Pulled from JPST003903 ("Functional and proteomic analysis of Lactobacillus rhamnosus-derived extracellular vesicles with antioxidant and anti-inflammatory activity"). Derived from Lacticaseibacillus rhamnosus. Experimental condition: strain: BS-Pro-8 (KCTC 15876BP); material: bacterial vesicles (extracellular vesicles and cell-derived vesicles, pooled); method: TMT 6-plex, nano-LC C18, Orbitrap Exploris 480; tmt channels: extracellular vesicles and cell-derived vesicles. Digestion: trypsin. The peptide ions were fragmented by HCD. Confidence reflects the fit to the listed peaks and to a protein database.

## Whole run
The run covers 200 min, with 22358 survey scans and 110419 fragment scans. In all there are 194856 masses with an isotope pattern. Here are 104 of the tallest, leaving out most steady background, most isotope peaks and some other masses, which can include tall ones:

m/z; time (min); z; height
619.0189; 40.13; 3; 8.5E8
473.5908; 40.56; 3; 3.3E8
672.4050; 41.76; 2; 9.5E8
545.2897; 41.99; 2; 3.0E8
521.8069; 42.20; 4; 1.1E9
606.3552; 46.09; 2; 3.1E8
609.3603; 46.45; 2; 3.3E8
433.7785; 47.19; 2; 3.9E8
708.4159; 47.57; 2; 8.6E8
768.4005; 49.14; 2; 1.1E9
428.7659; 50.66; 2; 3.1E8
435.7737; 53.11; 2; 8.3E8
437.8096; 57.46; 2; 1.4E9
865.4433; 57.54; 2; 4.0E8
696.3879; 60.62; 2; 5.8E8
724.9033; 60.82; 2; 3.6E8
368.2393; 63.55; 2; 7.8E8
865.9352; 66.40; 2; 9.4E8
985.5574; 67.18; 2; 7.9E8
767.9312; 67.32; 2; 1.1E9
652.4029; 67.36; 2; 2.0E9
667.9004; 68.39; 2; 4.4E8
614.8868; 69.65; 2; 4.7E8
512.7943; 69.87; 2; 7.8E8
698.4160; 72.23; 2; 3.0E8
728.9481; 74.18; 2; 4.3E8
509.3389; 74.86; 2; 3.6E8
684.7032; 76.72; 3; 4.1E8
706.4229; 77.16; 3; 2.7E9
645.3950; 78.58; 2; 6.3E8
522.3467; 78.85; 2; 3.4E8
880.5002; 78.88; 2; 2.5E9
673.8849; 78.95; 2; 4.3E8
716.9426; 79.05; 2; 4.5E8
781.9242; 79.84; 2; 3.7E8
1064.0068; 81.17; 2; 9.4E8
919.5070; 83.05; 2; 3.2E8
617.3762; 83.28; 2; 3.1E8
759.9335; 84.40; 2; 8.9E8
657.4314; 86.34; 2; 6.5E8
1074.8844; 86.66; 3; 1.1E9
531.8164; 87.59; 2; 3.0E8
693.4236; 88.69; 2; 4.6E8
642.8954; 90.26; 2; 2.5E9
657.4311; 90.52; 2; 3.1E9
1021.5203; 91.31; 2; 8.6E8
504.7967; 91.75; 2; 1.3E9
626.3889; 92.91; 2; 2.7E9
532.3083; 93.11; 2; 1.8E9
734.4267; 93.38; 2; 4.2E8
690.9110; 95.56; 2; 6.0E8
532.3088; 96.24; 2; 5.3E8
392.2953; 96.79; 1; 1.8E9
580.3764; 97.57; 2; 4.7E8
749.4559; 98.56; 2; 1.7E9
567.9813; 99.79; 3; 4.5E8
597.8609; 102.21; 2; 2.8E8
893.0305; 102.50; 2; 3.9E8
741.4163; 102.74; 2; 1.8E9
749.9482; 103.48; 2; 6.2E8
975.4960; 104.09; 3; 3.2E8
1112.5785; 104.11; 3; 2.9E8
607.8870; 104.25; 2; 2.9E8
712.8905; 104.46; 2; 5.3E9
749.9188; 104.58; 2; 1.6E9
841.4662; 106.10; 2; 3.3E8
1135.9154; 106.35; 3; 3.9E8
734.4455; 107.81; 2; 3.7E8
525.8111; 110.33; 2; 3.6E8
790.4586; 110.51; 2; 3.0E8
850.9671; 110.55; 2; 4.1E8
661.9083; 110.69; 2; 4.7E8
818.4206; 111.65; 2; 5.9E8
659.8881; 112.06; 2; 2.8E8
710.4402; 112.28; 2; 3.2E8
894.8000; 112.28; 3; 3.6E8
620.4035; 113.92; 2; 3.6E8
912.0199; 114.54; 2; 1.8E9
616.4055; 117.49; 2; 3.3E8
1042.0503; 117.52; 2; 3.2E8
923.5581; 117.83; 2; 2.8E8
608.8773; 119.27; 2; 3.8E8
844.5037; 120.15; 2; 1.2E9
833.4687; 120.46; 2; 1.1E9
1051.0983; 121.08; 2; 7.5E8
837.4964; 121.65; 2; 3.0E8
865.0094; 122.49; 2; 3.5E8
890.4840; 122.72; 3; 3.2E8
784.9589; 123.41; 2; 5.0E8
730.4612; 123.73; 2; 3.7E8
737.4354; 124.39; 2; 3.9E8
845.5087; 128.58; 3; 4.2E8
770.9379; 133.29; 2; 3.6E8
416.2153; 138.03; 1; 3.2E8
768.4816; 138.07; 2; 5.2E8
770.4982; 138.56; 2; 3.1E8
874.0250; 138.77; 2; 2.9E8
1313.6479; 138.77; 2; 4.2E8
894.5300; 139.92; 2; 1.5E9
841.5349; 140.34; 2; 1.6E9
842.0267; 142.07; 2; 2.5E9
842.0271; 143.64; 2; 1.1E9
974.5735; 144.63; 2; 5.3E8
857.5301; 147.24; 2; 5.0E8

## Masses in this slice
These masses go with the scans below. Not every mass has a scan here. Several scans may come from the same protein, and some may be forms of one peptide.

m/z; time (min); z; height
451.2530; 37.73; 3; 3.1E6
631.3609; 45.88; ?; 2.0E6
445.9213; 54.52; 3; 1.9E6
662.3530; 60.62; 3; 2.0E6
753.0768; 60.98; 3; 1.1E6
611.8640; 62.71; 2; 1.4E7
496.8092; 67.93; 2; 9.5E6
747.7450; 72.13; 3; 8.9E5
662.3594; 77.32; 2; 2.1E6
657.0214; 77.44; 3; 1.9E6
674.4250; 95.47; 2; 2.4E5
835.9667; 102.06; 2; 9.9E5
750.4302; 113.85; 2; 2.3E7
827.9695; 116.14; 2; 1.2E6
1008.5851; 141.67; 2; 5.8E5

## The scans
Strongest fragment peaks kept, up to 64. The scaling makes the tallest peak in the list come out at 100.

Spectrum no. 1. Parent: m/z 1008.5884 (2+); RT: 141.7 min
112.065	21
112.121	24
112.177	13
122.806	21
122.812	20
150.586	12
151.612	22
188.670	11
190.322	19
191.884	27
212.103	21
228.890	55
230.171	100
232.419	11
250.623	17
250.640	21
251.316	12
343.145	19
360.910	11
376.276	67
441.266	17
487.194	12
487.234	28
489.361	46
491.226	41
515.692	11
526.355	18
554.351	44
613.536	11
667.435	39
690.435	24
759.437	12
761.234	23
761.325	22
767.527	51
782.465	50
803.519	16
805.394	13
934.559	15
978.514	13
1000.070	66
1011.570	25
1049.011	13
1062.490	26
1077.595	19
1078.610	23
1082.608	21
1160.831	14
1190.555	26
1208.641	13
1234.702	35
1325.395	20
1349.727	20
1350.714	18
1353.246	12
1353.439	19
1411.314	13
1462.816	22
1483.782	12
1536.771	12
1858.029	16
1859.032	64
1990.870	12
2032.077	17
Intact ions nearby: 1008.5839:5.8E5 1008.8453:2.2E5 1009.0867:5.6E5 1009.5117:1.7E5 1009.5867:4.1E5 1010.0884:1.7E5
First choice: (+229.16)-PNLIDTQAMLSNLK(+229.16)
Match probability: 99%
Alternative assignments: none
Protein: D-2-hydroxyisocaproate dehydrogenase (ldhD1, D6QT80)
Annotated peaks: tag ion 230.171, y1 376.276, p-NH3²⁺ 1000.070, b5 782.465, y2 489.361, b3 554.351, b4 667.435, y9 1234.702, b7 1011.570, y4 690.435, y11 1462.816, b8 1082.608, y10 1349.727, a3 526.355, b2 441.266, y5 803.519, y6 934.559

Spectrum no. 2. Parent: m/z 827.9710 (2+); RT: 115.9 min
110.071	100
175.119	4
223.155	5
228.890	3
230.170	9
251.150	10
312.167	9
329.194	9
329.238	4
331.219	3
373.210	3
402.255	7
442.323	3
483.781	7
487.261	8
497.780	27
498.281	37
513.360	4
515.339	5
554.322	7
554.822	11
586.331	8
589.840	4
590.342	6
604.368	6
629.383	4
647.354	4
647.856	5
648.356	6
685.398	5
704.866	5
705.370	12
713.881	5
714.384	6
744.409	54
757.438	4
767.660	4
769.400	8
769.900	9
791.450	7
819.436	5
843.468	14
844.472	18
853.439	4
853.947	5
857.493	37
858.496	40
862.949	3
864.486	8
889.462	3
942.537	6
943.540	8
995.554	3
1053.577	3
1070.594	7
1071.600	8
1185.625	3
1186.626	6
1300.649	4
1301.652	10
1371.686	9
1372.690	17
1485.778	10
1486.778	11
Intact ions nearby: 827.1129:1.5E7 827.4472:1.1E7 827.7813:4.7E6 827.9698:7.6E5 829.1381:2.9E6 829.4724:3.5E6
First choice: (+229.16)-VIAYDPYPMK(+229.16)
Match probability: 90%
Alternative assignments: none
Protein: D-2-hydroxyisocaproate dehydrogenase (ldhD1, D6QT80)
Annotated peaks: tag ion 230.170, y5 864.486, b5 791.450, y3 604.368, b3 513.360, b1 329.238, b2 442.323
Apparently also in the isolation window: (+229.16)-TAINDLHLADDQVSAVVGTPGR [z=3] - y1 175.119, y3 329.194, b2 402.255, y5 487.261, b3 515.339, y6 586.331, b4 629.383, y7 685.398, b5 744.409, y9 843.468, b6 857.493, y10 942.537, y11 1070.594, y12 1185.625, y13 1300.649, y14 1371.686

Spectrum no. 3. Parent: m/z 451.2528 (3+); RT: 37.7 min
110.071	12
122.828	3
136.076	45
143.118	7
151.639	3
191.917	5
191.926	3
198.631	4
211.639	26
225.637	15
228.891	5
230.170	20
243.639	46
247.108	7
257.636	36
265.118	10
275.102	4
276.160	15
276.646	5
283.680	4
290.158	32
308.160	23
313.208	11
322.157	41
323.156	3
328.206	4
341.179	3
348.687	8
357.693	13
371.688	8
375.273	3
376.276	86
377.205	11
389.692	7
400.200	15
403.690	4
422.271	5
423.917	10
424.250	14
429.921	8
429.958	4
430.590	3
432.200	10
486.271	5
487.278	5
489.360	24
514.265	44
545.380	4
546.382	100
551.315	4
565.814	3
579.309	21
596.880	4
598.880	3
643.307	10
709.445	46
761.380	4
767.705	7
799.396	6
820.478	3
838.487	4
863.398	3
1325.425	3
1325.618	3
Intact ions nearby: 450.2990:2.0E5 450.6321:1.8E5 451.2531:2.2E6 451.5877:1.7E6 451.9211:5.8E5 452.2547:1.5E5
First choice: (+229.16)-M(+15.99)HEYGIK(+229.16)
Match probability: 99%
Alternative assignments: none
Protein: D-2-hydroxyisocaproate dehydrogenase (ldhD1, D6QT80)
Annotated peaks: y3 546.382, y1 376.276, y4 709.445, immonium Y 136.076, b2 514.265, b3²⁺ 322.157, b2²⁺ 257.636, y2 489.360, b3-CH4SO 579.309, tag ion 230.170, immonium H 110.071, b1 377.205, b5²⁺ 432.200, b3 643.307, p-CH4SO³⁺ 429.921, b5-CH4SO 799.396, a2 486.271, b4²⁺ 403.690, y5 838.487, y5-H2O 820.478, b5 863.398

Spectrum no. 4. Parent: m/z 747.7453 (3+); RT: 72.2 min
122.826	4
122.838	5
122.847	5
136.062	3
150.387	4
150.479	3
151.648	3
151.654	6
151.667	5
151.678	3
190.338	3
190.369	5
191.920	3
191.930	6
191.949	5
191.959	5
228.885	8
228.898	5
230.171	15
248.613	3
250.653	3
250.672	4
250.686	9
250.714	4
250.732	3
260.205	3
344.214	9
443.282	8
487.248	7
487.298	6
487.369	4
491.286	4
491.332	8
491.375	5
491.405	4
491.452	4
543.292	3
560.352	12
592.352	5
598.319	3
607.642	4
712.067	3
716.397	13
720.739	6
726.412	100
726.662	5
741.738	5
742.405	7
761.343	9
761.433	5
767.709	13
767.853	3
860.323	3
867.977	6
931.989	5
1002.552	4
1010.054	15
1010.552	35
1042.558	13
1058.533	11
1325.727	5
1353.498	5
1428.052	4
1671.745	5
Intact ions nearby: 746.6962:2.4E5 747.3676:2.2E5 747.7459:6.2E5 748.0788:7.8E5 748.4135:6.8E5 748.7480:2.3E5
First choice: (+229.16)-NVGTDNIDMTAM(+15.99)K(+229.16)K(+229.16)
Match probability: 30%
Alternative assignments: (+229.16)-NVGTDNIDM(+15.99)TAMK(+229.16)K(+229.16), probability 30%; something else, probability 40%
Protein: D-2-hydroxyisocaproate dehydrogenase (ldhD1, D6QT80), if the peptide is right
Annotated peaks under the best match: p-CH4SO³⁺ 726.412, tag ion 230.171, y6-CH4SO²⁺ 560.352, b8 1058.533, b1 344.214, b2 443.282, p-H2O³⁺ 741.738, y6²⁺ 592.352

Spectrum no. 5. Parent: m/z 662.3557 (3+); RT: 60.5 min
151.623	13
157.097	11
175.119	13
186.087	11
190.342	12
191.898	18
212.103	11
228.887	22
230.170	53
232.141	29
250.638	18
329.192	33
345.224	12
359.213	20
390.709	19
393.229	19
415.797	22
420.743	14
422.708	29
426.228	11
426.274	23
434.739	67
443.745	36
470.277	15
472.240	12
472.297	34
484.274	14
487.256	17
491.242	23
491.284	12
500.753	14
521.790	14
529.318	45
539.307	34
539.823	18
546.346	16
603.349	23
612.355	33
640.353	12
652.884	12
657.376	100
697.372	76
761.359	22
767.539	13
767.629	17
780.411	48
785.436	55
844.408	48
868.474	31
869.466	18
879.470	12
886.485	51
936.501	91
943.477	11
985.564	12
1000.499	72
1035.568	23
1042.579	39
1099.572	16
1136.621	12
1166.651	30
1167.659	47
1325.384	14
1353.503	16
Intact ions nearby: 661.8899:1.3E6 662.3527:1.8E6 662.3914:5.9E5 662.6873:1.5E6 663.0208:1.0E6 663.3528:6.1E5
First choice: (+229.16)-ELGQQTVGVM(+15.99)GTGHIGR
Match probability: 99%
Alternative assignments: none
Protein: D-2-hydroxyisocaproate dehydrogenase (ldhD1, D6QT80)
Annotated peaks: b4 657.376, y10-CH4SO 936.501, y7 697.372, y10 1000.499, b5 785.436, tag ion 230.170, b6 886.485, y8-CH4SO 780.411, y8 844.408, b3 529.318, b8 1042.579, b2 472.297, y5 539.307, b6-H2O 868.474, y8²⁺ 422.708, y2 232.141, y11-CH4SO 1035.568, b1 359.213, y8-CH4SO²⁺ 390.709, y11 1099.572, y10²⁺ 500.753, y1 175.119, y9²⁺ 472.240, y3 345.224, y12-CH4SO 1136.621, y6 640.353, int GQ 186.087, y9 943.477, int VG 157.097

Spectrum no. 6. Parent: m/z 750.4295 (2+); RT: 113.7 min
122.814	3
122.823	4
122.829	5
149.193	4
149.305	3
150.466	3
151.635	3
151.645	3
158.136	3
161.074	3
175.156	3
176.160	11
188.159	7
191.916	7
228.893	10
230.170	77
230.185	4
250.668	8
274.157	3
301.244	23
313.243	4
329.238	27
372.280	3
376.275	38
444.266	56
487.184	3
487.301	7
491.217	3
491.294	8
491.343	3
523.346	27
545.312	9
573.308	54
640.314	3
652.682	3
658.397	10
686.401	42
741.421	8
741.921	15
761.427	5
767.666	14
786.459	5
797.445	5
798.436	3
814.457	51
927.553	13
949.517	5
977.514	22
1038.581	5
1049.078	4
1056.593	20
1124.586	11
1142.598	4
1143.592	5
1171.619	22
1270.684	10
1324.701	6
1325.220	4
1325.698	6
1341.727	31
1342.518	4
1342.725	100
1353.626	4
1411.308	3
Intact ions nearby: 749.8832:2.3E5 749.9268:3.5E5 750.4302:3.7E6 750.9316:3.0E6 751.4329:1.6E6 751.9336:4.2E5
First choice: (+229.16)-VDEIQYFK(+229.16)
Match probability: 99%
Alternative assignments: none
Protein: D-2-hydroxyisocaproate dehydrogenase (ldhD1, D6QT80)
Annotated peaks: tag ion 230.170, b2 444.266, b3 573.308, b5 814.457, y1 376.275, y2 523.346, b1 329.238, a1 301.244, y7 1171.619, b6 977.514, y6 1056.593, p-NH3²⁺ 741.921, y5 927.553, b7 1124.586, a3 545.312, p-H2O²⁺ 741.421, a5 786.459, a6 949.517, y4-NH3 797.445, y6-H2O 1038.581

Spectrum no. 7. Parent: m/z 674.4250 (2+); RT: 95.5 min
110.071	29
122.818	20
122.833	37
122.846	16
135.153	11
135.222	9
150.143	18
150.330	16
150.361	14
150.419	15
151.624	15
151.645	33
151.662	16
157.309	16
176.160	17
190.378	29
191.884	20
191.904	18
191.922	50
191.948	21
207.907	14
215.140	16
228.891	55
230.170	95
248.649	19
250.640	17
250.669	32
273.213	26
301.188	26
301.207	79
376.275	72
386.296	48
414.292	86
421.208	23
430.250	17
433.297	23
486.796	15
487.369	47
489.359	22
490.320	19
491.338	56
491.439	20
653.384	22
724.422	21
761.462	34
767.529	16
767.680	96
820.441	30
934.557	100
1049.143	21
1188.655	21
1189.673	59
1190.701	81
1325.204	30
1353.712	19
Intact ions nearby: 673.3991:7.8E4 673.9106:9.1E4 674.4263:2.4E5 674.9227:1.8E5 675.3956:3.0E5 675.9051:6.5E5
First choice: (+229.16)-AIPLAYNK(+229.16)
Match probability: 85%
Alternative assignments: something else, probability 15%
Protein: Argininosuccinate lyase (argH, A0AAP8LWD2)
Annotated peaks: y6 934.557, tag ion 230.170, b2 414.292, b1 301.207, y1 376.275, a2 386.296, a1 273.213, y3 653.384, y4 724.422, y2 490.320

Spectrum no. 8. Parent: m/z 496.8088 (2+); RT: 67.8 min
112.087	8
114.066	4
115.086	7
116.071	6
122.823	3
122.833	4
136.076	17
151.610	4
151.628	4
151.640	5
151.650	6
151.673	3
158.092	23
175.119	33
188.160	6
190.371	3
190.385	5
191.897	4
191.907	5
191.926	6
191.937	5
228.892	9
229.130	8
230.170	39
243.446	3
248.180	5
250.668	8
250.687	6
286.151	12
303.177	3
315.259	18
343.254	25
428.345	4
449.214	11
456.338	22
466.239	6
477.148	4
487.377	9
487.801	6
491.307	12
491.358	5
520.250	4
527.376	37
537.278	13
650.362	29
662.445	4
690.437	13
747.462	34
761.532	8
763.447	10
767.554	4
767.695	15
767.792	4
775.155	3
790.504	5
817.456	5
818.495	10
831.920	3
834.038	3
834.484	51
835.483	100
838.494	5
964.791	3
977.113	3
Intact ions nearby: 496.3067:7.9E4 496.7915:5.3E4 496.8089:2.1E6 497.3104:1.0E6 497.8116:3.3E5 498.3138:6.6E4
First choice: (+229.16)-IIAYGAR
Match probability: 99%
Alternative assignments: none
Protein: D-2-hydroxyisocaproate dehydrogenase (ldhD1, D6QT80)
Annotated peaks: tag ion 230.170, b3 527.376, b5 747.462, y1 175.119, y6 650.362, b1 343.254, y1-NH3 158.092, b2 456.338, a1 315.259, immonium Y 136.076, b4 690.437, y5 537.278, y3-NH3 286.151, y4-NH3 449.214, b6 818.495, immonium R-NH3 112.087, y2-NH3 229.130, p-H2O²⁺ 487.801, y4 466.239, a6 790.504, y5-NH3 520.250, a4 662.445, a2 428.345, y3 303.177

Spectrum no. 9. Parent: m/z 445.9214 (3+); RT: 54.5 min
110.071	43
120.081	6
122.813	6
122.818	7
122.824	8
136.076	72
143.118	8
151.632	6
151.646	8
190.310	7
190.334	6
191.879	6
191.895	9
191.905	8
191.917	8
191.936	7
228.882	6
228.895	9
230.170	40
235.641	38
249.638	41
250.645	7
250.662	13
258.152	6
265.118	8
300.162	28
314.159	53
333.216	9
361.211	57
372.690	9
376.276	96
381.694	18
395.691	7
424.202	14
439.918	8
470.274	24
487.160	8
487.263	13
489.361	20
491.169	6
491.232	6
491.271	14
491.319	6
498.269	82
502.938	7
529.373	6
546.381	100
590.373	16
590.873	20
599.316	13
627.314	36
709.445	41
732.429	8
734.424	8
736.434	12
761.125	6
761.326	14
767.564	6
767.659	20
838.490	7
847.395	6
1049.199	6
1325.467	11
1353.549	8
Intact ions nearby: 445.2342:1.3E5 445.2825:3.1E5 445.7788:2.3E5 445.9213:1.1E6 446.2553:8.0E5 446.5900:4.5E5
Compared with scan 3, the neutral mass is about 15.99 Da lighter. Recurring here: that scan's y1, y2, y3, y4 and y5. Moved by the same mass, divided by the ion's charge: scan 3's b1 to 361.211, b2 to 498.269, b2²⁺ to 249.638, b3 to 627.314, b3²⁺ to 314.159.
First choice: (+229.16)-MHEYGIK(+229.16)
Match probability: 99%
Alternative assignments: none
Protein: D-2-hydroxyisocaproate dehydrogenase (ldhD1, D6QT80)
Annotated peaks: y3 546.381, y1 376.276, b2 498.269, immonium Y 136.076, b1 361.211, b3²⁺ 314.159, immonium H 110.071, b2²⁺ 249.638, y4 709.445, tag ion 230.170, b3 627.314, a2 470.274, y2 489.361, b5²⁺ 424.202, a3 599.316, a1 333.216, p-H2O³⁺ 439.918, b4²⁺ 395.691, y5 838.490, b5 847.395

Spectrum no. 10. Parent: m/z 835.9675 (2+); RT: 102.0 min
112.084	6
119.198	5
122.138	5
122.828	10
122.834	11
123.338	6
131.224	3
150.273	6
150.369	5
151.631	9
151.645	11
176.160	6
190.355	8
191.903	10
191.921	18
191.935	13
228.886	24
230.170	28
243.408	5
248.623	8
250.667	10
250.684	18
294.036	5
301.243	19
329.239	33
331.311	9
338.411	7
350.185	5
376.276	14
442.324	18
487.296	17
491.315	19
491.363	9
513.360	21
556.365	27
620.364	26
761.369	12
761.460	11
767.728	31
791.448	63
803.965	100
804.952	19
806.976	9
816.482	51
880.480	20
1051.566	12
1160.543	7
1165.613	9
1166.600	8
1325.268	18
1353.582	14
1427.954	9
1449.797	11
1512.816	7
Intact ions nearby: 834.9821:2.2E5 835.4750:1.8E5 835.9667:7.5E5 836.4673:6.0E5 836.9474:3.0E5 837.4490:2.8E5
Against scan 2, the neutral mass is about 15.99 Da heavier. Shared peaks include scan 2's b1, b2, b3 and b5. Moved by the same mass: that scan's y3 to 620.364, y5 to 880.480.
First choice: (+229.16)-VIAYDPYPM(+15.99)K(+229.16)
Match probability: 99%
Alternative assignments: none
Protein: D-2-hydroxyisocaproate dehydrogenase (ldhD1, D6QT80)
Annotated peaks: p-CH4SO²⁺ 803.965, b5 791.448, y5-CH4SO 816.482, b1 329.239, tag ion 230.170, y3-CH4SO 556.365, y3 620.364, b3 513.360, y5 880.480, a1 301.243, b2 442.324, y1 376.276, b7 1051.566, y8-CH4SO 1165.613

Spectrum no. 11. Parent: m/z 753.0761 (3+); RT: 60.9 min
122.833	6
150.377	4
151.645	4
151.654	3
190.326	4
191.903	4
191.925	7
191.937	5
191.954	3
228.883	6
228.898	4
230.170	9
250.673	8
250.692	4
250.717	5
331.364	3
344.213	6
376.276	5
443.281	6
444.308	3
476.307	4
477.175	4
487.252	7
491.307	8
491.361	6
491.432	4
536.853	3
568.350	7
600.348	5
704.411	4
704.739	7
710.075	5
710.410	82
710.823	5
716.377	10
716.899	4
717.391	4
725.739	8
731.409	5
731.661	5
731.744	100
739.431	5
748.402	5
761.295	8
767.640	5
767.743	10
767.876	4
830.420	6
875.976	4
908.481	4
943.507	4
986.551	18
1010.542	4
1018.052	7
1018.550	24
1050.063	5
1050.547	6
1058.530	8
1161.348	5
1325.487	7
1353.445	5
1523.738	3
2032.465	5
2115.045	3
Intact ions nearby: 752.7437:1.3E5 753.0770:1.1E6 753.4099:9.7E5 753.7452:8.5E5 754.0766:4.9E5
First choice: (+229.16)-NVGTDNIDM(+15.99)TAM(+15.99)K(+229.16)K(+229.16)
Match probability: 90%
Alternative assignments: none
Protein: D-2-hydroxyisocaproate dehydrogenase (ldhD1, D6QT80)
Annotated peaks: p-CH4SO³⁺ 731.744, b5 716.377, tag ion 230.170, b8 1058.530, y6-CH4SO²⁺ 568.350, b6 830.420, b1 344.213, b2 443.281, y1 376.276, y6²⁺ 600.348, y4²⁺ 476.307, b7 943.507, y4-CH4SO²⁺ 444.308

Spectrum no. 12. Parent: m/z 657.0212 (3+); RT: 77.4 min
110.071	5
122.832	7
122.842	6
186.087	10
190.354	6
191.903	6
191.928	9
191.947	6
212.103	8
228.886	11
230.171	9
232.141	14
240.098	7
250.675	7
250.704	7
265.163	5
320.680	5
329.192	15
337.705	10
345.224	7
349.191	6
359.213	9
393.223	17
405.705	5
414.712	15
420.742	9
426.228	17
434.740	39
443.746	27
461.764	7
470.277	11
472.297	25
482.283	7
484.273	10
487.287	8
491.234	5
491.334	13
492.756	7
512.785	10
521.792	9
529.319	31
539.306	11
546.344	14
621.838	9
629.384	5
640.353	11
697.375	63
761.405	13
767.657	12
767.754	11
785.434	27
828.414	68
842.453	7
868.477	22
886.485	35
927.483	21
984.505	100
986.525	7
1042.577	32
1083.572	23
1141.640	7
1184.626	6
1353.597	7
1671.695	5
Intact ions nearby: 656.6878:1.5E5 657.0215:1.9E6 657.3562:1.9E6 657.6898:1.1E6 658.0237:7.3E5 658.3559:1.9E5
Relative to scan 5, this peptide measures about 16.00 Da lighter. Recurring here: that scan's b5, b6, b8, y2, y3, y5, y6 and y7. Shifted by that mass, divided by the ion's charge: that scan's y8 to 828.414, y8²⁺ to 414.712, y9 to 927.483, y10 to 984.505, y10²⁺ to 492.756.
First choice: (+229.16)-ELGQQTVGVMGTGHIGR
Match probability: 99%
Alternative assignments: none
Protein: D-2-hydroxyisocaproate dehydrogenase (ldhD1, D6QT80)
Annotated peaks: y10 984.505, y8 828.414, y7 697.375, b6 886.485, b8 1042.577, b3 529.319, b5 785.434, b2 472.297, y11 1083.572, b6-H2O 868.477, y9 927.483, y8²⁺ 414.712, y2 232.141, y5 539.306, y6 640.353, int GQ 186.087, b1 359.213, tag ion 230.171, b9 1141.640, y4 482.283, y3 345.224, y10²⁺ 492.756, y7²⁺ 349.191, y12 1184.626, immonium H 110.071, y6²⁺ 320.680, y8-H2O²⁺ 405.705

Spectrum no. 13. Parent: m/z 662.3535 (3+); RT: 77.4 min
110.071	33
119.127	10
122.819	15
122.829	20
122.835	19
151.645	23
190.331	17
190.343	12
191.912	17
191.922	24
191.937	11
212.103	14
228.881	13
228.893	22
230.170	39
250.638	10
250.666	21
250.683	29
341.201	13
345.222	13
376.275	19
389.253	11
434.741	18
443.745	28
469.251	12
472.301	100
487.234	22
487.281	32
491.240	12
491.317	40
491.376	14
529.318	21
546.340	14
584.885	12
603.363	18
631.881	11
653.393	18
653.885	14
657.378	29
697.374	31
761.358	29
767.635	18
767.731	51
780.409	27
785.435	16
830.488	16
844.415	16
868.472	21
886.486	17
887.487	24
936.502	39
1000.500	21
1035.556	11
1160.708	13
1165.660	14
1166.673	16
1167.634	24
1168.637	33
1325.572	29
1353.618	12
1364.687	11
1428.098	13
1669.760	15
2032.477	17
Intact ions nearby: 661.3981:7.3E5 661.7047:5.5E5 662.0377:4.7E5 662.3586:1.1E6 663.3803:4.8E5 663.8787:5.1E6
Same precursor as scan 5, but 17 min later. Shared peaks include scan 5's b3, b4, b5, b6, y3, y7, y8 and y10.
First choice: (+229.16)-ELGQQTVGVM(+15.99)GTGHIGR
Match probability: 99%
Alternative assignments: none
Protein: D-2-hydroxyisocaproate dehydrogenase (ldhD1, D6QT80)
Annotated peaks: b2 472.301, tag ion 230.170, y10-CH4SO 936.502, immonium H 110.071, y7 697.374, b4 657.378, y8-CH4SO 780.409, b3 529.318, b6-H2O 868.472, y10 1000.500, b6 886.486, b5 785.435, y8 844.415, y3 345.222

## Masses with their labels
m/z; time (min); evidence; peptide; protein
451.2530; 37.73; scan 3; (+229.16)-M(+15.99)HEYGIK(+229.16); ldhD1
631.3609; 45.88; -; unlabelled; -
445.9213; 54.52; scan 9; (+229.16)-MHEYGIK(+229.16); ldhD1
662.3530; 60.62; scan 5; (+229.16)-ELGQQTVGVM(+15.99)GTGHIGR; ldhD1
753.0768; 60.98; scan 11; (+229.16)-NVGTDNIDM(+15.99)TAM(+15.99)K(+229.16)K(+229.16); ldhD1
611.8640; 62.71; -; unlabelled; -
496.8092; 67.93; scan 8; (+229.16)-IIAYGAR; ldhD1
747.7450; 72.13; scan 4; (+229.16)-NVGTDNIDMTAM(+15.99)K(+229.16)K(+229.16) (only a guess); ldhD1, if the peptide is right
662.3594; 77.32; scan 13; (+229.16)-ELGQQTVGVM(+15.99)GTGHIGR; ldhD1
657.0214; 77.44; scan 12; (+229.16)-ELGQQTVGVMGTGHIGR; ldhD1
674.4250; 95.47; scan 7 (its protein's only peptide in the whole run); (+229.16)-AIPLAYNK(+229.16); argH (rests on one peptide)
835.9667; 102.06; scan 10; (+229.16)-VIAYDPYPM(+15.99)K(+229.16); ldhD1
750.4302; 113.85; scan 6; (+229.16)-VDEIQYFK(+229.16); ldhD1
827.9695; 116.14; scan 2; (+229.16)-VIAYDPYPMK(+229.16); ldhD1
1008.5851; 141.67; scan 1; (+229.16)-PNLIDTQAMLSNLK(+229.16); ldhD1

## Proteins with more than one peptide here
- Scans 1, 2, 3, 5, 6, 8, 9, 10, 11, 12 and 13: 7 peptides of D-2-hydroxyisocaproate dehydrogenase (ldhD1, D6QT80). These scans cover residues 3-17, 64-70, 76-89, 142-158, 171-180 and 235-248 of its 333 residues. Scan 4 may belong here too.